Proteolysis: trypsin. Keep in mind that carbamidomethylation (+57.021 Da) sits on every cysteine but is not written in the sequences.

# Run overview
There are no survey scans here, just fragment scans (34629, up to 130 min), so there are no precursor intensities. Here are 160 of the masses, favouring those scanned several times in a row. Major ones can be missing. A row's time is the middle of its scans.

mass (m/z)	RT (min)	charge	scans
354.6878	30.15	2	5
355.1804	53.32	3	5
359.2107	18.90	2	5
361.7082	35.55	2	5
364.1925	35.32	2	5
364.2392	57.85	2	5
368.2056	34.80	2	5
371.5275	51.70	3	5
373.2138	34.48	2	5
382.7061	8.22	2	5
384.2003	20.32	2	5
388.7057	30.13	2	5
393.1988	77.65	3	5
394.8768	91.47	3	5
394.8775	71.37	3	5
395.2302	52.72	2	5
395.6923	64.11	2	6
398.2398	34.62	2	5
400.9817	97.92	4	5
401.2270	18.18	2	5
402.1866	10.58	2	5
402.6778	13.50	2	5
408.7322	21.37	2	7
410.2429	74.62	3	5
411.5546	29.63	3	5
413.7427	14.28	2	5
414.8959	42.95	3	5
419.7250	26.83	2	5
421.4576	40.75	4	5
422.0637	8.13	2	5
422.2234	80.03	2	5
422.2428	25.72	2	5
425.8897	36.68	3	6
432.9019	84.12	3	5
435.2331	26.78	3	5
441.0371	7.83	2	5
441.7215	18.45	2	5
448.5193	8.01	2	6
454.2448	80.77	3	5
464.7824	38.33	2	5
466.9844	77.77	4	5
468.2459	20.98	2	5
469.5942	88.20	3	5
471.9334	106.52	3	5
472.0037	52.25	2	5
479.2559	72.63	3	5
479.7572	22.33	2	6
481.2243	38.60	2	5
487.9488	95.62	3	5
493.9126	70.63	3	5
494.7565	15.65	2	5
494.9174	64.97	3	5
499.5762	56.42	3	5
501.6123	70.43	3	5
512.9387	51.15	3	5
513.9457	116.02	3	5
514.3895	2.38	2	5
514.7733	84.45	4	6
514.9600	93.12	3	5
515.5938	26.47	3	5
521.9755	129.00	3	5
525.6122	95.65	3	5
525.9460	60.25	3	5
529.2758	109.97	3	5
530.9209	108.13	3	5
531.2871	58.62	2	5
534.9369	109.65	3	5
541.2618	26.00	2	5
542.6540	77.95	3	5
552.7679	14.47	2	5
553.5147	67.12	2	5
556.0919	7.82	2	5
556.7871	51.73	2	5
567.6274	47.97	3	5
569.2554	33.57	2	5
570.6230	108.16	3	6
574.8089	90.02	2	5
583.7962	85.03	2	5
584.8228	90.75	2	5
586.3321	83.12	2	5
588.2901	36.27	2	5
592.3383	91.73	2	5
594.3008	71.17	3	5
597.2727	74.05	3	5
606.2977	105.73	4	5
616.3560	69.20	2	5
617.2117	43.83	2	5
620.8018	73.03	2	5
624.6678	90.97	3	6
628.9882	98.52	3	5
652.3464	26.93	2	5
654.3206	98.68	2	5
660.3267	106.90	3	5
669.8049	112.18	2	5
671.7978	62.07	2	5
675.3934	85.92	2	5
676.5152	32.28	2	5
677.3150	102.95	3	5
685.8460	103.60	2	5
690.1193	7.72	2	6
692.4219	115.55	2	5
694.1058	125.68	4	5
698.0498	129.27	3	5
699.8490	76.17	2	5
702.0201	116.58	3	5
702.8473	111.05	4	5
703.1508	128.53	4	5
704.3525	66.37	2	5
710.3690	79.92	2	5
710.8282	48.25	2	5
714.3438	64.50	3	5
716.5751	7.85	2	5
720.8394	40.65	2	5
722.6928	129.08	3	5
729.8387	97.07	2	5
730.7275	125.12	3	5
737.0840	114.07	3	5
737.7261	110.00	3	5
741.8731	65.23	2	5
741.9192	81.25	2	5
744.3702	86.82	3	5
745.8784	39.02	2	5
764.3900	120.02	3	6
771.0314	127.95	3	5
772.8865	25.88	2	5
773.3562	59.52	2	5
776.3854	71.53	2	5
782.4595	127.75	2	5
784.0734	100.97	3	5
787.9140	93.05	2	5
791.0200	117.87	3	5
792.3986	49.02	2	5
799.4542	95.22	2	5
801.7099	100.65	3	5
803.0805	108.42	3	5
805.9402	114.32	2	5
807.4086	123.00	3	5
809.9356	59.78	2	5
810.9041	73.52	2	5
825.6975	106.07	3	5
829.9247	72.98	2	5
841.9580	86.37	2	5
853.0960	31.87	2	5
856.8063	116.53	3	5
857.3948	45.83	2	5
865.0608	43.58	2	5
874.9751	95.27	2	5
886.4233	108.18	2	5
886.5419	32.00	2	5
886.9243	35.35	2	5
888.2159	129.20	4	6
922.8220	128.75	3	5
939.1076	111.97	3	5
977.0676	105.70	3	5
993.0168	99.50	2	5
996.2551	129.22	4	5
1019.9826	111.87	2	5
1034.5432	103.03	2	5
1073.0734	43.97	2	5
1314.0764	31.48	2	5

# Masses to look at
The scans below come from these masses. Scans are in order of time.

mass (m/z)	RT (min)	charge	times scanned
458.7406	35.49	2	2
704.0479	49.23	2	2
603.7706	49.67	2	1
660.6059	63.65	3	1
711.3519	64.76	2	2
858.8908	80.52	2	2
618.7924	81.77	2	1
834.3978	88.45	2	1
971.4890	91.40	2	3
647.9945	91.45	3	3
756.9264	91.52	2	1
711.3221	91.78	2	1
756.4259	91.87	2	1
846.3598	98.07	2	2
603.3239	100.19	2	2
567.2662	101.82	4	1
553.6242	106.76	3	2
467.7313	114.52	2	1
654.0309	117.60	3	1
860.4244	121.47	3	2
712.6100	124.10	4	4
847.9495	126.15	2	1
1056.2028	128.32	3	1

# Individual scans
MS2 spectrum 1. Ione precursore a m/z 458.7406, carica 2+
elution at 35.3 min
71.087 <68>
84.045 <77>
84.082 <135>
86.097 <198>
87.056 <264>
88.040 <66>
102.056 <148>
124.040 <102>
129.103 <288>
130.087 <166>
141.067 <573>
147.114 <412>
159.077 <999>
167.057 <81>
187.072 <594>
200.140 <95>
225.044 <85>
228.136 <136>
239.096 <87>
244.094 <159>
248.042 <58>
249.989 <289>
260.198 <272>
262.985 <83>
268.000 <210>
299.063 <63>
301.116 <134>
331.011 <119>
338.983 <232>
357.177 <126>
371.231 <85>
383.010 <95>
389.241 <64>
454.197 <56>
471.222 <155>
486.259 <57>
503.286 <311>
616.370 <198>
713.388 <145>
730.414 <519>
Best match: GGIN(+0.98)GEQIK
Estimated probability: 70%
Not ruled out: GGINGEQ(+0.98)IK, 20%
Peak labels (best match):
147.114	y1 +K
260.198	y2 +I
228.136	b3 +GGI
129.103	y1-H2O
130.087	y1-NH3
371.231	y3-NH3
87.056	a2
200.140	a3
84.045	imm E-H2O
84.082	imm K-NH3
86.097	imm L/I
102.056	imm E

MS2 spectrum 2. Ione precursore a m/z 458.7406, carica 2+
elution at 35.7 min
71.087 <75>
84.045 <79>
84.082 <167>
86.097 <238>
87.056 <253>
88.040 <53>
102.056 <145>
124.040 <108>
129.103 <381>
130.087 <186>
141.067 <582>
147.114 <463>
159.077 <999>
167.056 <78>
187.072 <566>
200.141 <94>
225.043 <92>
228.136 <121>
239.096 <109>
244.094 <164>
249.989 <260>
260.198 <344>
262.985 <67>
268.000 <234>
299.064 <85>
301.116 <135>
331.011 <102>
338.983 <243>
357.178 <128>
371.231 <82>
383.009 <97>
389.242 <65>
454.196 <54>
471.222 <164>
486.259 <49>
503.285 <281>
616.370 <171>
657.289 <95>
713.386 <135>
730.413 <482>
Best match: GGIN(+0.98)GEQIK
Estimated probability: 60%
Not ruled out: GGINGEQ(+0.98)IK, 30%
Peak labels (best match):
147.114	y1 +K
260.198	y2 +I
228.136	b3 +GGI
657.289	b7
129.103	y1-H2O
130.087	y1-NH3
371.231	y3-NH3
87.056	a2
200.141	a3
84.045	imm E-H2O
84.082	imm K-NH3
86.097	imm L/I
102.056	imm E

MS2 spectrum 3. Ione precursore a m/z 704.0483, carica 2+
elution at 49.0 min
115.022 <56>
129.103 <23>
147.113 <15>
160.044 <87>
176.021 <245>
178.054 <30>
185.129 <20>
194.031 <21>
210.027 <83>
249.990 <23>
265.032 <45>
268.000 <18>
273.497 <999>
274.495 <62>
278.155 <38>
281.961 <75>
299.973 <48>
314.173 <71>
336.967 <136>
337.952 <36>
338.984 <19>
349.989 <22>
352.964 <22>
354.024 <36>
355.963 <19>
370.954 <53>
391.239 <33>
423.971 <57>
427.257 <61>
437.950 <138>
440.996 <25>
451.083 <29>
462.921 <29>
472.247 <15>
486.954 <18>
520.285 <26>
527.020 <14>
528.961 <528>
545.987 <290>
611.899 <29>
Best match: not identified

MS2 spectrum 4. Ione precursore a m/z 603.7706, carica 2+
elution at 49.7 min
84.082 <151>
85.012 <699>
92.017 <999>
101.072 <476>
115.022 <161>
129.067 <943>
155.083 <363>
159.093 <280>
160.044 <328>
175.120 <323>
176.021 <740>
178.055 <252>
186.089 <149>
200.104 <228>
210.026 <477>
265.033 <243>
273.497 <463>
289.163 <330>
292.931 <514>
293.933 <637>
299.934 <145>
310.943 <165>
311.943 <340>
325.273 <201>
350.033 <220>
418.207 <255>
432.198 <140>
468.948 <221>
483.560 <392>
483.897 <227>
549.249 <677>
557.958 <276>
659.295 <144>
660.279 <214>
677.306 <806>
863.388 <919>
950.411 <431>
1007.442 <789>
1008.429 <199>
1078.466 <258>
Best match: GAAGSWQMENR
Estimated probability: 99%
Peak labels:
175.120	y1 +R
289.163	y2 +N
418.207	y3 +E
549.249	y4 +M
677.306	y5 +Q
863.388	y6 +W
432.198	y6^2+
1007.442	y8 +GS
129.067	b2 +GA
200.104	b3 +A
659.295	y5-H2O
660.279	y5-NH3
101.072	a2
159.093	imm W

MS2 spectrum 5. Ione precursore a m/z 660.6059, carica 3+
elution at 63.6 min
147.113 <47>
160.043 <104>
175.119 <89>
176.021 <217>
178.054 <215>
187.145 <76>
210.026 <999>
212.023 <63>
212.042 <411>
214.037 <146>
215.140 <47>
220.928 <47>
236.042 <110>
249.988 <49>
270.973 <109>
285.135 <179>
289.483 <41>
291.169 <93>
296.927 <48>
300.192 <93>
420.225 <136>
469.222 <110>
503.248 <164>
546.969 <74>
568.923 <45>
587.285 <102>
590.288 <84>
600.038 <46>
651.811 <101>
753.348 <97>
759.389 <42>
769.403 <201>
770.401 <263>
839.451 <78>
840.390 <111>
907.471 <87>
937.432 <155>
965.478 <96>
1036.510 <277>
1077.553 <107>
Best match: no peptide assigned

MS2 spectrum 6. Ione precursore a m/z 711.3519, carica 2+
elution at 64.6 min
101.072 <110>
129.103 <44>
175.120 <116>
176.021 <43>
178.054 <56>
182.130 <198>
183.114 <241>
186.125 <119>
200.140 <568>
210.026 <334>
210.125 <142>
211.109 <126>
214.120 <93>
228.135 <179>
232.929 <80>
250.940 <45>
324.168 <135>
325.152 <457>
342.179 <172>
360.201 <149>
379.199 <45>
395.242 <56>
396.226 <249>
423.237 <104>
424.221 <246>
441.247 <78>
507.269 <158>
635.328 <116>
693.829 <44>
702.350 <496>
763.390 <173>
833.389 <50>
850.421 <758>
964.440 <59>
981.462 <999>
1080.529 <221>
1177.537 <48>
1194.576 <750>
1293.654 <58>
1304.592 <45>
Best match: QVNVMSQQFGQR
Estimated probability: 99%
Peak labels:
175.120	y1 +R
360.201	y3 +GQ
507.269	y4 +F
635.328	y5 +Q
763.390	y6 +Q
850.421	y7 +S
981.462	y8 +M
1080.529	y9 +V
1194.576	y10 +N
1293.654	y11 +V
228.135	b2 +QV
342.179	b3 +N
441.247	b4 +V
833.389	y7-NH3
964.440	y8-NH3
1177.537	y10-NH3
210.125	b2-H2O
211.109	b2-NH3
324.168	b3-H2O
325.152	b3-NH3
423.237	b4-H2O
424.221	b4-NH3
101.072	a1
200.140	a2
702.350	p-H2O^2+
186.125	VN-CO internal
214.120	VN internal

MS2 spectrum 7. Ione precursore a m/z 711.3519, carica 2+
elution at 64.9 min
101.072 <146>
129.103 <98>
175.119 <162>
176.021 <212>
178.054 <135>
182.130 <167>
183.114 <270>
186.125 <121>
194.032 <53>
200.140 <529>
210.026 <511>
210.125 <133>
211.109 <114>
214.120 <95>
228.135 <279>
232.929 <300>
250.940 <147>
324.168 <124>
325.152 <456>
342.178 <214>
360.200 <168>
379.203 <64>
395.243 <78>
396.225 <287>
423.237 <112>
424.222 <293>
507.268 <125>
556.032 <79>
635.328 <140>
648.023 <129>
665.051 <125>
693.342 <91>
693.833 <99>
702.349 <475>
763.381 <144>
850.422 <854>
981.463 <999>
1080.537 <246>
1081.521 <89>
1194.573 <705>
The same precursor as scan 6 and at about the same time. Recurring here: scan 6's y3, y4, y5, y6, y7, y8, y9 and y10.
Best match: QVNVMSQQFGQR
Estimated probability: 99%
Peak labels:
175.119	y1 +R
360.200	y3 +GQ
507.268	y4 +F
635.328	y5 +Q
763.381	y6 +Q
850.422	y7 +S
981.463	y8 +M
1080.537	y9 +V
1194.573	y10 +N
228.135	b2 +QV
342.178	b3 +N
210.125	b2-H2O
211.109	b2-NH3
324.168	b3-H2O
325.152	b3-NH3
423.237	b4-H2O
424.222	b4-NH3
101.072	a1
200.140	a2
702.349	p-H2O^2+
186.125	VN-CO internal
214.120	VN internal

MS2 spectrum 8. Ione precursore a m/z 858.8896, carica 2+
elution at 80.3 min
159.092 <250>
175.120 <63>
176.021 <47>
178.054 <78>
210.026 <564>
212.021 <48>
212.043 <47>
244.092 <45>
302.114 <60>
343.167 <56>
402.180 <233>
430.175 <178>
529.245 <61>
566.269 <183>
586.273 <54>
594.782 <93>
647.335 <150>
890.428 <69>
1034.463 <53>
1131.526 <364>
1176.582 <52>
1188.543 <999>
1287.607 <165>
Best match: GADWVGPGSGADAAMQAR
Estimated probability: 90%
Peak labels:
175.120	y1 +R
647.335	y6
890.428	y9 +GAD
1034.463	y11 +GS
1131.526	y12 +P
566.269	y12^2+
1188.543	y13 +G
594.782	y13^2+
1287.607	y14 +V
244.092	b3 +GAD
430.175	b4 +W
529.245	b5 +V
586.273	b6 +G
402.180	a4
302.114	DW internal
159.092	imm W

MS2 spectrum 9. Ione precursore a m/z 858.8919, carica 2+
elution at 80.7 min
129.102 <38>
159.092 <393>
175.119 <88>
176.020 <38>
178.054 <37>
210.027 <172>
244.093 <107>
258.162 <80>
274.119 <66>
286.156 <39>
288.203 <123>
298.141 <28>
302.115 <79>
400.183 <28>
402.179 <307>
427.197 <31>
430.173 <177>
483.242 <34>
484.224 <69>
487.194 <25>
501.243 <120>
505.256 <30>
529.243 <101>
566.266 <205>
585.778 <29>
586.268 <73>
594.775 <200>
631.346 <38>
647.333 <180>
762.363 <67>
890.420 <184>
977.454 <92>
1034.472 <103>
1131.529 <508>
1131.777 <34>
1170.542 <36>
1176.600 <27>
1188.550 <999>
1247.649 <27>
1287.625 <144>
The same precursor as scan 8 and at about the same time. Recurring here: that scan's y6, y9, y11, y12, y12^2+, y13, y13^2+ and y14.
Best match: GADWVGPGSGADAAMQAR
Estimated probability: 99%
Peak labels:
175.119	y1 +R
505.256	y4 +MQA
647.333	y6 +AA
762.363	y7 +D
890.420	y9 +GA
977.454	y10 +S
1034.472	y11 +G
1131.529	y12 +P
566.266	y12^2+
1188.550	y13 +G
594.775	y13^2+
1287.625	y14 +V
244.093	b3 +GAD
430.173	b4 +W
529.243	b5 +V
586.268	b6 +G
1170.542	y13-H2O
585.778	y13-H2O^2+
402.179	a4
258.162	WV-CO internal
274.119	DW-CO internal
286.156	WV internal
302.115	DW internal
159.092	imm W

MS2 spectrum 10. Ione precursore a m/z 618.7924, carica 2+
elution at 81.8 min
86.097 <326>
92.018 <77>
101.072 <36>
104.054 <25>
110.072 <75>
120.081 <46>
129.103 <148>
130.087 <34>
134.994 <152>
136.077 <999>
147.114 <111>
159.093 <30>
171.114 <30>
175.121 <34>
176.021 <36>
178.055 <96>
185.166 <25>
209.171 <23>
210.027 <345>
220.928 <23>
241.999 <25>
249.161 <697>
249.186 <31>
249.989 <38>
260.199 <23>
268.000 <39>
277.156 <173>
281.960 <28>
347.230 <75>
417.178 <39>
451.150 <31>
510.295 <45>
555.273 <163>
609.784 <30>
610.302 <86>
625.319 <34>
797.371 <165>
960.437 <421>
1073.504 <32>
Best match: YLYGDDYSLK
Estimated probability: 99%
Peak labels:
147.114	y1 +K
260.199	y2 +L
347.230	y3 +S
510.295	y4 +Y
625.319	y5 +D
797.371	y7 +GD
960.437	y8 +Y
1073.504	y9 +L
277.156	b2 +YL
129.103	y1-H2O
130.087	y1-NH3
249.161	a2
609.784	p-H2O^2+
451.150	YGDD internal
86.097	imm L/I
136.077	imm Y

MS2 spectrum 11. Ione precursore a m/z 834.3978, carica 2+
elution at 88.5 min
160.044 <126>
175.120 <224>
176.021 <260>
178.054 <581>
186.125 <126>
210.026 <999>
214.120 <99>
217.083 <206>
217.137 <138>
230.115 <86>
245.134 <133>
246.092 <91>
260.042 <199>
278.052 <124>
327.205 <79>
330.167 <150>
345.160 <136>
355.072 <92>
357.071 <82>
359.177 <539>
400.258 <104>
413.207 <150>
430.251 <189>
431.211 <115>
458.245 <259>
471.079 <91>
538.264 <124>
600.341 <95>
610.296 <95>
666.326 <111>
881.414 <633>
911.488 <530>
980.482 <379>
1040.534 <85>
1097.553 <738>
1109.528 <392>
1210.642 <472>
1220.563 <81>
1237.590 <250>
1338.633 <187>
Best match: TDLTQEVSQQTFDR
Estimated probability: 99%
Peak labels:
175.120	y1 +R
538.264	y4 +TFD
666.326	y5 +Q
881.414	y7 +SQ
980.482	y8 +V
1109.528	y9 +E
1237.590	y10 +Q
1338.633	y11 +T
217.083	b2 +TD
330.167	b3 +L
431.211	b4 +T
1220.563	y10-NH3
610.296	y10-H2O^2+
413.207	b4-H2O
Apparently also in the isolation window: IMNVIGEPVDEAGPVK, 2+, precursor 834.44. Ions: b2 245.134, b3 359.177, y4 400.258, b4 458.245, y6 600.341, y9 911.488, y10 1040.534, y11 1097.553, y12 1210.642

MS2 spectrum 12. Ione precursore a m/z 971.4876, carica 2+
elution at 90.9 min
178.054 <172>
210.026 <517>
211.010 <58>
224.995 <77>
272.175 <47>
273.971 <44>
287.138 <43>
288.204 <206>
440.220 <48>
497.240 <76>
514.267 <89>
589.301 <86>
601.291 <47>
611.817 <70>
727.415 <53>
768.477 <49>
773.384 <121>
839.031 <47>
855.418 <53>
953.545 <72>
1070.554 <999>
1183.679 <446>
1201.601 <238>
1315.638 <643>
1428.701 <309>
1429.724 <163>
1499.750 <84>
Best match: GAVTNAINMPSITAEEAPR
Estimated probability: 90%
Peak labels:
272.175	y2 +PR
601.291	y5 +EEA
773.384	y7 +TA
1070.554	y10 +PSI
1201.601	y11 +M
1315.638	y12 +N
1428.701	y13 +I
1499.750	y14 +A
514.267	b6
497.240	b6-NH3
855.418	b9-NH3
287.138	TNA internal

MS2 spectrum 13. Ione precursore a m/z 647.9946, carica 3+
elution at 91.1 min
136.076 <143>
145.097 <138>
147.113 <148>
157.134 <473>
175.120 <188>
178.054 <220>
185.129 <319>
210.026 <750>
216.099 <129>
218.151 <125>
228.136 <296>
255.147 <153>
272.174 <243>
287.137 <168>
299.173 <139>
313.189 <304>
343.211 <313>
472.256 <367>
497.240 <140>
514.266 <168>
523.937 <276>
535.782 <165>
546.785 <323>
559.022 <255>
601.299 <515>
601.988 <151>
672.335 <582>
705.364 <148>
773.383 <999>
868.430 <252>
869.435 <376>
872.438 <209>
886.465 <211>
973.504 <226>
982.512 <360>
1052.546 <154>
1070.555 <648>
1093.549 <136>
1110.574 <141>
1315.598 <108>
The same neutral mass as scan 12, in a different charge state and at about the same time. Recurring here: that scan's b6, y2, y5, y7 and y10.
Best match: GAVTNAINMPSITAEEAPR
Estimated probability: 99%
Peak labels:
175.120	y1 +R
272.174	y2 +P
343.211	y3 +A
472.256	y4 +E
601.299	y5 +E
672.335	y6 +A
773.383	y7 +T
886.465	y8 +I
973.504	y9 +S
1070.555	y10 +P
535.782	y10^2+
228.136	b3 +GAV
514.266	b6 +TNA
872.438	b9 +INM
255.147	y2-NH3
869.435	y8-NH3
1052.546	y10-H2O
497.240	b6-NH3
157.134	AI-CO internal
185.129	AI internal
216.099	TN internal
287.137	TNA internal
299.173	NAI internal

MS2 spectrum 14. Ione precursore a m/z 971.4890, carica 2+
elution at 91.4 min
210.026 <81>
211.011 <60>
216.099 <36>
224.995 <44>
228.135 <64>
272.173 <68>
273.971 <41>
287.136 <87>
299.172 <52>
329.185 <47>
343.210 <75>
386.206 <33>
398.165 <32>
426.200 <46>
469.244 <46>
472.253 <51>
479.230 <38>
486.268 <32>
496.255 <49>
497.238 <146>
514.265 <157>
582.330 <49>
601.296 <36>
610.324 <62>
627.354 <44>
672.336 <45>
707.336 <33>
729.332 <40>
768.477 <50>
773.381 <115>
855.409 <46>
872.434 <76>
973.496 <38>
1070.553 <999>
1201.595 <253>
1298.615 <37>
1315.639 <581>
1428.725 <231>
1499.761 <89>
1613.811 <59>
Same neutral mass as scan 13, in a different charge state and at about the same time. The peaks in common include scan 13's y2, y3, y4, y5, y6, y7, y9 and y10.
Best match: GAVTNAINMPSITAEEAPR
Estimated probability: 99%
Peak labels:
272.173	y2 +PR
343.210	y3 +A
472.253	y4 +E
601.296	y5 +E
672.336	y6 +A
773.381	y7 +T
973.496	y9 +SI
1070.553	y10 +P
1201.595	y11 +M
1315.639	y12 +N
1428.725	y13 +I
1499.761	y14 +A
1613.811	y15 +N
228.135	b3 +GAV
329.185	b4 +T
514.265	b6 +NA
627.354	b7 +I
872.434	b9 +NM
1298.615	y12-NH3
426.200	b5-NH3
496.255	b6-H2O
497.238	b6-NH3
610.324	b7-NH3
855.409	b9-NH3
486.268	a6
216.099	TN internal
287.136	TNA internal
299.172	NAI internal
386.206	AVTN internal

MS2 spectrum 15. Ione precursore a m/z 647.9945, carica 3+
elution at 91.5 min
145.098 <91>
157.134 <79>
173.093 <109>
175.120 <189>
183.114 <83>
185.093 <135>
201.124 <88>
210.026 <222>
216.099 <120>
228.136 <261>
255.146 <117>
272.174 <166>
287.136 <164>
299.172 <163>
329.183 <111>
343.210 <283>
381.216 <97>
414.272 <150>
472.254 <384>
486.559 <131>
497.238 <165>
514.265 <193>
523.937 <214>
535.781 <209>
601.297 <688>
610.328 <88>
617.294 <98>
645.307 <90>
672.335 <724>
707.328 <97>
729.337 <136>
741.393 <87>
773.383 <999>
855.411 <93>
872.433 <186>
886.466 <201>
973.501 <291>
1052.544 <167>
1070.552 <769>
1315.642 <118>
Same precursor as scan 13 and at about the same time. The peaks in common include that scan's y4, y5, y6, y7, y8, y9, y10 and y10^2+.
Best match: GAVTNAINMPSITAEEAPR
Estimated probability: 99%
Peak labels:
175.120	y1 +R
272.174	y2 +P
343.210	y3 +A
472.254	y4 +E
601.297	y5 +E
672.335	y6 +A
773.383	y7 +T
886.466	y8 +I
973.501	y9 +S
1070.552	y10 +P
535.781	y10^2+
1315.642	y12 +NM
228.136	b3 +GAV
329.183	b4 +T
514.265	b6 +NA
741.393	b8 +IN
872.433	b9 +M
255.146	y2-NH3
1052.544	y10-H2O
497.238	b6-NH3
610.328	b7-NH3
855.411	b9-NH3
145.098	TA-CO internal
173.093	TA internal
183.114	VT-H2O internal
185.093	PS internal
201.124	VT internal
216.099	TN internal
287.136	TNA internal
299.172	NAI internal

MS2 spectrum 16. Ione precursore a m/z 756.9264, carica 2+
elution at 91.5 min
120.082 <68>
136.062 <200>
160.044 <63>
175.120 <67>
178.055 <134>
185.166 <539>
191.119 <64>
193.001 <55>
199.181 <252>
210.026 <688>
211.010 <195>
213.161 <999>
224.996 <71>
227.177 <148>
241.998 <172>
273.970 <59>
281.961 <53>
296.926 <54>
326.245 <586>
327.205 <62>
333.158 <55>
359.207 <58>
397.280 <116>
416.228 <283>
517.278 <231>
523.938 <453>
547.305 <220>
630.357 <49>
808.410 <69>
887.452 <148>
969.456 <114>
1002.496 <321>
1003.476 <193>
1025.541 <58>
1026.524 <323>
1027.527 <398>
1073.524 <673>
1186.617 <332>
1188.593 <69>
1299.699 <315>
Best match: IVLLADEQLTGPSR via the M+1 peak
Estimated probability: 99%
Peak labels:
175.120	y1 +R
359.207	y3 +PS
416.228	y4 +G
517.278	y5 +T
630.357	y6 +L
887.452	y8 +EQ
1002.496	y9 +D
1073.524	y10 +A
1186.617	y11 +L
1299.699	y12 +L
213.161	b2 +IV
326.245	b3 +L
185.166	a2
199.181	LL-CO internal
227.177	LL internal
397.280	VLLA internal

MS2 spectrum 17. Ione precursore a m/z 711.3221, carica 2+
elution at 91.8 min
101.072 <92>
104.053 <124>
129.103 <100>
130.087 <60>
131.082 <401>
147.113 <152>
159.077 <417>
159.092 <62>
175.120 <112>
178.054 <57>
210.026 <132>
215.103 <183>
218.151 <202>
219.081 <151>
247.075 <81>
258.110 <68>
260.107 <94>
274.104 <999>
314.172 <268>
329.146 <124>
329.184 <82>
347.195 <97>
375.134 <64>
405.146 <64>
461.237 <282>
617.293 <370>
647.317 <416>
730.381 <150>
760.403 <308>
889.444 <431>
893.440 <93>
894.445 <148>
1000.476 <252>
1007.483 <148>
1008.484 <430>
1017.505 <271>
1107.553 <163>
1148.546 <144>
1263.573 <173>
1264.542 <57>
Best match: SADMQELWNEAK
Estimated probability: 99%
Peak labels:
147.113	y1 +K
218.151	y2 +A
347.195	y3 +E
461.237	y4 +N
647.317	y5 +W
760.403	y6 +L
889.444	y7 +E
1017.505	y8 +Q
1148.546	y9 +M
1263.573	y10 +D
159.077	b2 +SA
274.104	b3 +D
405.146	b4 +M
129.103	y1-H2O
130.087	y1-NH3
329.184	y3-H2O
1000.476	y8-NH3
131.082	a2
219.081	DM-CO internal
247.075	DM internal
258.110	QE internal
260.107	MQ internal
375.134	DMQ internal
101.072	imm Q
104.053	imm M
159.092	imm W
Apparently also in the isolation window: VDVVNYIPTEDR, 2+, precursor 710.36. Ions: y1 175.120, b2 215.103, b3 314.172, y5 617.293, y6 730.381, y7 893.440, y8 1007.483

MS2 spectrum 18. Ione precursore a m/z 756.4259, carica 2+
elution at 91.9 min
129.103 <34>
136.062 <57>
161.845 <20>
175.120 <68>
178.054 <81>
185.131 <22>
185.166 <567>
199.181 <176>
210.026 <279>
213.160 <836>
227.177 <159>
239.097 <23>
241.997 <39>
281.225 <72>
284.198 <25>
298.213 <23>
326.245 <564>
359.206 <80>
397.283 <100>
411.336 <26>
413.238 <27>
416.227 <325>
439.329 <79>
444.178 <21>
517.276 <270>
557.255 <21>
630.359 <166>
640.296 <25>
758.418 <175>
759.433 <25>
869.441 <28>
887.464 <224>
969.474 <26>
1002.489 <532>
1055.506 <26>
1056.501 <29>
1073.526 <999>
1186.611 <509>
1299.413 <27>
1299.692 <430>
Best match: IVLLADEQLTGPSR
Estimated probability: 99%
Peak labels:
175.120	y1 +R
359.206	y3 +PS
416.227	y4 +G
517.276	y5 +T
630.359	y6 +L
758.418	y7 +Q
887.464	y8 +E
1002.489	y9 +D
1073.526	y10 +A
1186.611	y11 +L
1299.692	y12 +L
213.160	b2 +IV
326.245	b3 +L
439.329	b4 +L
1055.506	y10-H2O
1056.501	y10-NH3
185.166	a2
411.336	a4
185.131	LA internal
199.181	LL-CO internal
227.177	LL internal
298.213	LLA internal
397.283	VLLA internal
413.238	LLAD internal

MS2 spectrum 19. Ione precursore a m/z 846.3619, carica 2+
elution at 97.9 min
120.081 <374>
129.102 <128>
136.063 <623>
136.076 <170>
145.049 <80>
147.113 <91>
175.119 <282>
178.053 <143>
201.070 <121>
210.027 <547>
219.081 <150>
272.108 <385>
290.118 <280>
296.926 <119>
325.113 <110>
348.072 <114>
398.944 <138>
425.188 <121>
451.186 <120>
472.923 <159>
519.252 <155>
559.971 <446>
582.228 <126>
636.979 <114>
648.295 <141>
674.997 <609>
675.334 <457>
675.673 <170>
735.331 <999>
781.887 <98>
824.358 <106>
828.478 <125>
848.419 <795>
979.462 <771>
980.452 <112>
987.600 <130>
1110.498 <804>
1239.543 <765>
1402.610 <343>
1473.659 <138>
Best match: MSAYEMMLSESQER
Estimated probability: 90%
Peak labels:
175.119	y1 +R
519.252	y4 +SQE
648.295	y5 +E
735.331	y6 +S
848.419	y7 +L
979.462	y8 +M
1110.498	y9 +M
1239.543	y10 +E
1402.610	y11 +Y
1473.659	y12 +A
219.081	b2 +MS
290.118	b3 +A
582.228	b5 +YE
201.070	b2-H2O
272.108	b3-H2O
451.186	SAYE internal
136.076	imm Y

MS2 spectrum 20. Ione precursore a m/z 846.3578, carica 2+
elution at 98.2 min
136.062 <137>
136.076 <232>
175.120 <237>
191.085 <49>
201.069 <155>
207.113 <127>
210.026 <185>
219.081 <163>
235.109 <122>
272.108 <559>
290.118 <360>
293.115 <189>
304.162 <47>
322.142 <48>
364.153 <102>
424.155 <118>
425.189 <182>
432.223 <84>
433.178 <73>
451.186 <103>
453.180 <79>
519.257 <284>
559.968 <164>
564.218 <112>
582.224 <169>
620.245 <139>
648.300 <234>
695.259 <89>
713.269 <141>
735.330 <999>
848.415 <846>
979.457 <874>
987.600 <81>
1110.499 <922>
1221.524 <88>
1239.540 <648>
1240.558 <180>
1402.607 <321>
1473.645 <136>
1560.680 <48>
The same precursor as scan 19 and at about the same time. Shared peaks include scan 19's y5, y6, y7, y8, y9, y10, y11 and y12.
Best match: MSAYEMMLSESQER
Estimated probability: 99%
Peak labels:
175.120	y1 +R
304.162	y2 +E
432.223	y3 +Q
519.257	y4 +S
648.300	y5 +E
735.330	y6 +S
848.415	y7 +L
979.457	y8 +M
1110.499	y9 +M
1239.540	y10 +E
1402.607	y11 +Y
1473.645	y12 +A
1560.680	y13 +S
219.081	b2 +MS
290.118	b3 +A
453.180	b4 +Y
582.224	b5 +E
713.269	b6 +M
1221.524	y10-H2O
201.069	b2-H2O
272.108	b3-H2O
564.218	b5-H2O
695.259	b6-H2O
191.085	a2
425.189	a4
207.113	AY-CO internal
235.109	AY internal
293.115	YE internal
322.142	SAY internal
364.153	AYE internal
424.155	YEM internal
451.186	SAYE internal
136.076	imm Y

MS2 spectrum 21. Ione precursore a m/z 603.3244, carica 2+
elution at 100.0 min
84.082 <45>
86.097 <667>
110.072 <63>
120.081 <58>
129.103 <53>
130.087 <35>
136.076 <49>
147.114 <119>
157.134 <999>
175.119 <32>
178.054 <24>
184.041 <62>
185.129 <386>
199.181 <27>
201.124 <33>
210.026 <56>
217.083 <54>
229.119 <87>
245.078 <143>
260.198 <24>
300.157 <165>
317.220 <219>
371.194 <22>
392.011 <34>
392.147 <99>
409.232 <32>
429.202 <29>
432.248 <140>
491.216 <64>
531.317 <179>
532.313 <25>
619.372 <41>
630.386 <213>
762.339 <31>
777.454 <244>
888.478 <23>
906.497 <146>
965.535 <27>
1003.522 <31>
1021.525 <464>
Best match: ALDEFVVDGIK
Estimated probability: 99%
Peak labels:
147.114	y1 +K
260.198	y2 +I
317.220	y3 +G
432.248	y4 +D
531.317	y5 +V
630.386	y6 +V
777.454	y7 +F
906.497	y8 +E
1021.525	y9 +D
185.129	b2 +AL
300.157	b3 +D
429.202	b4 +E
129.103	y1-H2O
130.087	y1-NH3
1003.522	y9-H2O
157.134	a2
201.124	LD-CO internal
217.083	DE-CO internal
229.119	LD internal
245.078	DE internal
371.194	VVDG internal
392.147	DEF internal
491.216	DEFV internal
84.082	imm K-NH3
86.097	imm L/I
120.081	imm F

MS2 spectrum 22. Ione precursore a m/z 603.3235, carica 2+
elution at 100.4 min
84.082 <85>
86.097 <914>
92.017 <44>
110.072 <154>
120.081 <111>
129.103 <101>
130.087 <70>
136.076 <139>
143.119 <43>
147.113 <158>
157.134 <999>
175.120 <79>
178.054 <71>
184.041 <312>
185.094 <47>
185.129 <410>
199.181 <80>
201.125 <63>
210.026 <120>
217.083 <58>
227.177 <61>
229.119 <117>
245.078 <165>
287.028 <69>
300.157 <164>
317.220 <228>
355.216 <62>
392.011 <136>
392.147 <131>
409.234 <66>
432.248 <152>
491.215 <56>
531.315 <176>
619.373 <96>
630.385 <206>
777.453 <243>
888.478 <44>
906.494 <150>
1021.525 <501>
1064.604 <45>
The same precursor as scan 21 and at about the same time. Shared peaks include scan 21's y1, y3, y4, y5, y6, y7, y8 and y9.
Best match: ALDEFVVDGIK
Estimated probability: 99%
Peak labels:
147.113	y1 +K
317.220	y3 +GI
432.248	y4 +D
531.315	y5 +V
630.385	y6 +V
777.453	y7 +F
906.494	y8 +E
1021.525	y9 +D
185.129	b2 +AL
300.157	b3 +D
129.103	y1-H2O
130.087	y1-NH3
888.478	y8-H2O
157.134	a2
201.125	LD-CO internal
217.083	DE-CO internal
229.119	LD internal
245.078	DE internal
392.147	DEF internal
491.215	DEFV internal
84.082	imm K-NH3
86.097	imm L/I
120.081	imm F

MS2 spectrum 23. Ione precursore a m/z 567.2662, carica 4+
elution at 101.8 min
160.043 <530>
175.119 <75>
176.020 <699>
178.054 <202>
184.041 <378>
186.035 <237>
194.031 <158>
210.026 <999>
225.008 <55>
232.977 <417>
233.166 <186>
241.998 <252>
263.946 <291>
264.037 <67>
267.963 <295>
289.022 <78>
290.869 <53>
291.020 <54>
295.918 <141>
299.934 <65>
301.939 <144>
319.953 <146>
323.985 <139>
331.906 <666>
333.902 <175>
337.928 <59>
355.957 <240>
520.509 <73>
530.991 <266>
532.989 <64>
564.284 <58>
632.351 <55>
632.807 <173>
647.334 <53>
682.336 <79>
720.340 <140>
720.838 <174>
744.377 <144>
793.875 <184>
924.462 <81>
Best match: MGPNSWMVVHGAGTGHEELTR
Estimated probability: 80%
Peak labels:
175.119	y1 +R
647.334	y5
564.284	y11^2+
632.807	y12^2+ +H
682.336	y13^2+ +V
924.462	y8-H2O

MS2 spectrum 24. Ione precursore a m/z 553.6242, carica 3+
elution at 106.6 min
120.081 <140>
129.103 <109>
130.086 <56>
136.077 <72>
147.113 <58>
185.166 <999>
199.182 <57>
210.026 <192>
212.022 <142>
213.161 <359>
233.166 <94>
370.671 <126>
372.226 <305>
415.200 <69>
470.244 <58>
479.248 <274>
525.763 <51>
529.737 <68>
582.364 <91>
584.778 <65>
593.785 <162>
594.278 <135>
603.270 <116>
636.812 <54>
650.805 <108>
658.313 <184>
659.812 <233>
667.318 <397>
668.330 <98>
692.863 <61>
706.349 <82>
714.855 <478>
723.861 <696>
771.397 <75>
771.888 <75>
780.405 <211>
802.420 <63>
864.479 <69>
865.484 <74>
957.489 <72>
Best match: unidentified

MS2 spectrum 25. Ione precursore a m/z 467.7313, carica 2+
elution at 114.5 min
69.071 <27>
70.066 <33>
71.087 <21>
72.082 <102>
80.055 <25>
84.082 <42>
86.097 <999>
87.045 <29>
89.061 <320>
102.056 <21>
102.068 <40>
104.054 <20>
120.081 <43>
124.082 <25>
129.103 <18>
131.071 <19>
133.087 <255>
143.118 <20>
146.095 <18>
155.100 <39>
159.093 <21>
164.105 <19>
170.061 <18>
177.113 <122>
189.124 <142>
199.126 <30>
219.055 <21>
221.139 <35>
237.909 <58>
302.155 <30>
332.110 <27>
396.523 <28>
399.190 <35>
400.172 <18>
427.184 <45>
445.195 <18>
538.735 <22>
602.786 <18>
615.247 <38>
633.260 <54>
Best match: ESDIMGIIG
Estimated probability: 60%
Peak labels:
189.124	y2 +IG
332.110	b3 +ESD
445.195	b4 +I
633.260	b6 +MG
427.184	b4-H2O
615.247	b6-H2O
102.056	a1
302.155	IMG internal
86.097	imm L/I
104.054	imm M

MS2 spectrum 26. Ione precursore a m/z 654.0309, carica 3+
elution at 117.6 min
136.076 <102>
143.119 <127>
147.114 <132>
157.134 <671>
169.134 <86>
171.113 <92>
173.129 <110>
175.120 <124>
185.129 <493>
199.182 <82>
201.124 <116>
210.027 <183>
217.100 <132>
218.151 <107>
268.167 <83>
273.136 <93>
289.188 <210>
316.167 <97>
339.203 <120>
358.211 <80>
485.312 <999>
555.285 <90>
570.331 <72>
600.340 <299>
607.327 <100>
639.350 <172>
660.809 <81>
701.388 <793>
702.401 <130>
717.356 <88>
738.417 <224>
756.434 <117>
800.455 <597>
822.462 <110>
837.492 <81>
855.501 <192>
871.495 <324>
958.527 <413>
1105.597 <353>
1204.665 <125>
Best match: ALAGSGISVVFSAVTDPVAAK
Estimated probability: 99%
Peak labels:
147.114	y1 +K
218.151	y2 +A
289.188	y3 +A
485.312	y5 +PV
600.340	y6 +D
701.388	y7 +T
800.455	y8 +V
871.495	y9 +A
958.527	y10 +S
1105.597	y11 +F
1204.665	y12 +V
185.129	b2 +AL
570.331	b7
756.434	b9 +SV
855.501	b10 +V
201.124	y2-NH3
639.350	b8-H2O
738.417	b9-H2O
837.492	b10-H2O
157.134	a2
143.119	GI-CO internal
171.113	GI internal
268.167	PVA internal
339.203	PVAA internal

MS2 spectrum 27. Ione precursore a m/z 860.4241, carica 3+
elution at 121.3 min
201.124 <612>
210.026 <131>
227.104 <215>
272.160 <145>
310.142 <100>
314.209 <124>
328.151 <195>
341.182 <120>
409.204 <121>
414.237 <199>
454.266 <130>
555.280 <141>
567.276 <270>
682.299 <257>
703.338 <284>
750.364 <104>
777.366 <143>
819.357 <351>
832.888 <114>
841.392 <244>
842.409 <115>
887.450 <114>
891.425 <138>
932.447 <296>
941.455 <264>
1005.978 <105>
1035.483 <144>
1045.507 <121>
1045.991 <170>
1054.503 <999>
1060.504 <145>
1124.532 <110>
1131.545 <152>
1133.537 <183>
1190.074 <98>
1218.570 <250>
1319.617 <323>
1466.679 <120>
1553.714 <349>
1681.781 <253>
Best match: SILGTPETVQSFTSAQLHDFMNR
Estimated probability: 99%
Peak labels:
567.276	y4
682.299	y5 +D
819.357	y6 +H
932.447	y7 +L
1060.504	y8 +Q
1131.545	y9 +A
1218.570	y10 +S
1319.617	y11 +T
1466.679	y12 +F
1553.714	y13 +S
777.366	y13^2+
1681.781	y14 +Q
841.392	y14^2+
941.455	y16^2+ +TV
1005.978	y17^2+ +E
1054.503	y18^2+ +P
1133.537	y20^2+ +GT
1190.074	y21^2+ +L
201.124	b2 +SI
314.209	b3 +L
832.888	y14-NH3^2+
1045.507	y18-H2O^2+
1045.991	y18-NH3^2+
1124.532	y20-H2O^2+
454.266	b5-H2O
227.104	PE internal
272.160	LGT internal
310.142	TPE-H2O internal
328.151	TPE internal
555.280	PETVQ internal

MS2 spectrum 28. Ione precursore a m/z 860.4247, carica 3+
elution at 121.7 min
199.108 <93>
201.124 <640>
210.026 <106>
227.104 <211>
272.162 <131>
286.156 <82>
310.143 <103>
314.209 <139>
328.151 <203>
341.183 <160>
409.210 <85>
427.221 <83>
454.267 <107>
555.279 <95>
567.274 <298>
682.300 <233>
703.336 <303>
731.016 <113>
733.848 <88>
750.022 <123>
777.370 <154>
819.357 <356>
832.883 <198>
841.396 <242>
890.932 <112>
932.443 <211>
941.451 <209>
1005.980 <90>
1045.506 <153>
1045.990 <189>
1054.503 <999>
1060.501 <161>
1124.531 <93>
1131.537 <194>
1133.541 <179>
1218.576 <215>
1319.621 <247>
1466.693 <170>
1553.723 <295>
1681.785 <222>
The same precursor as scan 27 and at about the same time. The peaks in common include scan 27's y13, y13^2+, y14, y14^2+, y16^2+, y17^2+, y18^2+ and y20^2+.
Best match: SILGTPETVQSFTSAQLHDFMNR
Estimated probability: 99%
Peak labels:
567.274	y4
682.300	y5 +D
819.357	y6 +H
932.443	y7 +L
1060.501	y8 +Q
1131.537	y9 +A
1218.576	y10 +S
1319.621	y11 +T
1466.693	y12 +F
733.848	y12^2+
1553.723	y13 +S
777.370	y13^2+
1681.785	y14 +Q
841.396	y14^2+
890.932	y15^2+ +V
941.451	y16^2+ +T
1005.980	y17^2+ +E
1054.503	y18^2+ +P
1133.541	y20^2+ +GT
201.124	b2 +SI
314.209	b3 +L
832.883	y14-NH3^2+
1045.506	y18-H2O^2+
1045.990	y18-NH3^2+
1124.531	y20-H2O^2+
454.267	b5-H2O
199.108	TP internal
227.104	PE internal
272.162	LGT internal
310.143	TPE-H2O internal
328.151	TPE internal
427.221	PETV internal
555.279	PETVQ internal

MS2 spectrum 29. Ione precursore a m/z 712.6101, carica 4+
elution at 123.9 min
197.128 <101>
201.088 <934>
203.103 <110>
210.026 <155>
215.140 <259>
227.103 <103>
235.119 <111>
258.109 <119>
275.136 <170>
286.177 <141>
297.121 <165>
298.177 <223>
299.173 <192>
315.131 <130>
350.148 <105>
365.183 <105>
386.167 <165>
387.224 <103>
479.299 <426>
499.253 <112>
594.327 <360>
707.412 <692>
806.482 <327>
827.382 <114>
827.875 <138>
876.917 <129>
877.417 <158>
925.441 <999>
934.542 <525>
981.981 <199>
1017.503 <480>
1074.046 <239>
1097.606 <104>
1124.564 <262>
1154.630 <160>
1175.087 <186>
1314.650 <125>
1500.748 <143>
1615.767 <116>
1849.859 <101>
Best match: AEGQLTTIALPHDWCGYGAVIDGFKK
Estimated probability: 99%
Peak labels:
479.299	y4
594.327	y5 +D
707.412	y6 +I
806.482	y7 +V
934.542	y9 +GA
1097.606	y10 +Y
1154.630	y11 +G
1314.650	y12 +C
1500.748	y13 +W
1615.767	y14 +D
876.917	y15^2+ +H
1849.859	y16 +P
925.441	y16^2+
981.981	y17^2+ +L
1017.503	y18^2+ +A
1074.046	y19^2+ +I
1124.564	y20^2+ +T
1175.087	y21^2+ +T
201.088	b2 +AE
258.109	b3 +G
386.167	b4 +Q
499.253	b5 +L
197.128	LT-H2O internal
203.103	TT internal
215.140	LT internal
235.119	PH internal
286.177	TIA internal
297.121	EGQ-H2O internal
299.173	GQL internal
315.131	EGQ internal
350.148	PHD internal
387.224	TTIA internal
877.417	y15^2+ M+1

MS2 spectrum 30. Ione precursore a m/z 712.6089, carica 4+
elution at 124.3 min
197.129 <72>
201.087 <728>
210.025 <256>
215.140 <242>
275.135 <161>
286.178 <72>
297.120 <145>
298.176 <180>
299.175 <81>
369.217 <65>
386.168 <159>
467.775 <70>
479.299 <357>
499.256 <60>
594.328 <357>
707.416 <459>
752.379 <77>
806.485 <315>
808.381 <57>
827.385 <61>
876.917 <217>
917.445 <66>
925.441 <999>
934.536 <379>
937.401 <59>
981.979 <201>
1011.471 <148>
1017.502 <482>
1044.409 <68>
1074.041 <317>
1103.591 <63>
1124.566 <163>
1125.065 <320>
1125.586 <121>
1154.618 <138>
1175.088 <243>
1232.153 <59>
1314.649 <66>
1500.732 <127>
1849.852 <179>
Same precursor as scan 29 and at about the same time. Recurring here: that scan's y15^2+, y16, y16^2+, y17^2+, y18^2+, y19^2+, y20^2+ and y21^2+.
Best match: AEGQLTTIALPHDWCGYGAVIDGFKK
Estimated probability: 99%
Peak labels:
479.299	y4
594.328	y5 +D
707.416	y6 +I
806.485	y7 +V
934.536	y9 +GA
467.775	y9^2+
1154.618	y11 +GY
1314.649	y12 +C
1500.732	y13 +W
808.381	y14^2+ +D
876.917	y15^2+ +H
1849.852	y16 +P
925.441	y16^2+
981.979	y17^2+ +L
1017.502	y18^2+ +A
1074.041	y19^2+ +I
1124.566	y20^2+ +T
1175.088	y21^2+ +T
201.087	b2 +AE
386.168	b4 +GQ
499.256	b5 +L
197.129	LT-H2O internal
215.140	LT internal
286.178	TIA internal
299.175	GQL internal
1125.065	y20^2+ M+1

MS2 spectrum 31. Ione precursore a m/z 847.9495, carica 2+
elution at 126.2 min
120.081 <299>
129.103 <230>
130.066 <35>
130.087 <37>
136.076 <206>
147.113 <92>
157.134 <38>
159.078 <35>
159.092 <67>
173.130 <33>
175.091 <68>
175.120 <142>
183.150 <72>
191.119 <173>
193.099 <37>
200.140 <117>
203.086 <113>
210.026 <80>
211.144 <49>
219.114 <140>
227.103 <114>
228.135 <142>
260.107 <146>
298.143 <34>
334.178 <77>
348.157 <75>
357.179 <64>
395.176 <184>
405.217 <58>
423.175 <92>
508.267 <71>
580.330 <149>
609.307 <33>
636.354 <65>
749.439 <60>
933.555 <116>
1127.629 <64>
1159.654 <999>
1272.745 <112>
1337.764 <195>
Best match: AMGYLPEALLNYLAR
Estimated probability: 99%
Peak labels:
175.120	y1 +R
636.354	y5
749.439	y6 +L
933.555	y8 +AL
1159.654	y10 +PE
580.330	y10^2+
1272.745	y11 +L
203.086	b2 +AM
260.107	b3 +G
423.175	b4 +Y
175.091	a2
395.176	a4
183.150	LP-CO internal
200.140	LN-CO internal
211.144	LP internal
227.103	PE internal
228.135	LN internal
298.143	PEA internal
334.178	GYL internal
136.076	imm Y

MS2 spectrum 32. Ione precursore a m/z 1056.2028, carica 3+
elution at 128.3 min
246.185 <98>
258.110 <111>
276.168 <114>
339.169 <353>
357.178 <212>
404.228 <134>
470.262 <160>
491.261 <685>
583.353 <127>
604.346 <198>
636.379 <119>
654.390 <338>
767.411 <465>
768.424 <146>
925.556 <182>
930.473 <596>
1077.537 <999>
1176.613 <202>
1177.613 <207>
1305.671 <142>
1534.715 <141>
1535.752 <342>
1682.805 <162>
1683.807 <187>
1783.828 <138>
Best match: EQVLLALGTPSTTATFDNEVFYYISQTR via the M+2 peak
Estimated probability: 98%
Peak labels:
276.168	y2 +TR
404.228	y3 +Q
491.261	y4 +S
604.346	y5 +I
767.411	y6 +Y
930.473	y7 +Y
1077.537	y8 +F
1176.613	y9 +V
1305.671	y10 +E
1534.715	y12 +DN
258.110	b2 +EQ
357.178	b3 +V
470.262	b4 +L
583.353	b5 +L
654.390	b6 +A
339.169	b3-H2O
636.379	b6-H2O
1177.613	y9 M+1

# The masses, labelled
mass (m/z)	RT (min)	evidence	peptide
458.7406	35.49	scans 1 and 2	GGIN(+0.98)GEQIK (site uncertain)
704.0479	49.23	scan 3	unknown
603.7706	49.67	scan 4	GAAGSWQMENR
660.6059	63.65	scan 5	unknown
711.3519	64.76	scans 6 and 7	QVNVMSQQFGQR
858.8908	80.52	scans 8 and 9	GADWVGPGSGADAAMQAR
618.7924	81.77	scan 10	YLYGDDYSLK
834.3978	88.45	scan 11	TDLTQEVSQQTFDR
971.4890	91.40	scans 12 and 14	GAVTNAINMPSITAEEAPR
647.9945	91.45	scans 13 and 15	GAVTNAINMPSITAEEAPR
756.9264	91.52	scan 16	IVLLADEQLTGPSR via the M+1 peak
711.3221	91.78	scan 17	SADMQELWNEAK
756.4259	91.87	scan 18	IVLLADEQLTGPSR
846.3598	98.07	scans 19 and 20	MSAYEMMLSESQER
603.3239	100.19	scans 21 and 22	ALDEFVVDGIK
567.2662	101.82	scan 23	MGPNSWMVVHGAGTGHEELTR (uncertain)
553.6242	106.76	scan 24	unknown
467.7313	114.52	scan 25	ESDIMGIIG (uncertain)
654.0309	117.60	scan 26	ALAGSGISVVFSAVTDPVAAK
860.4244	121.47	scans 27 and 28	SILGTPETVQSFTSAQLHDFMNR
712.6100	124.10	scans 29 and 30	AEGQLTTIALPHDWCGYGAVIDGFKK
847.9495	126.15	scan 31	AMGYLPEALLNYLAR
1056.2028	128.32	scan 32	EQVLLALGTPSTTATFDNEVFYYISQTR via the M+2 peak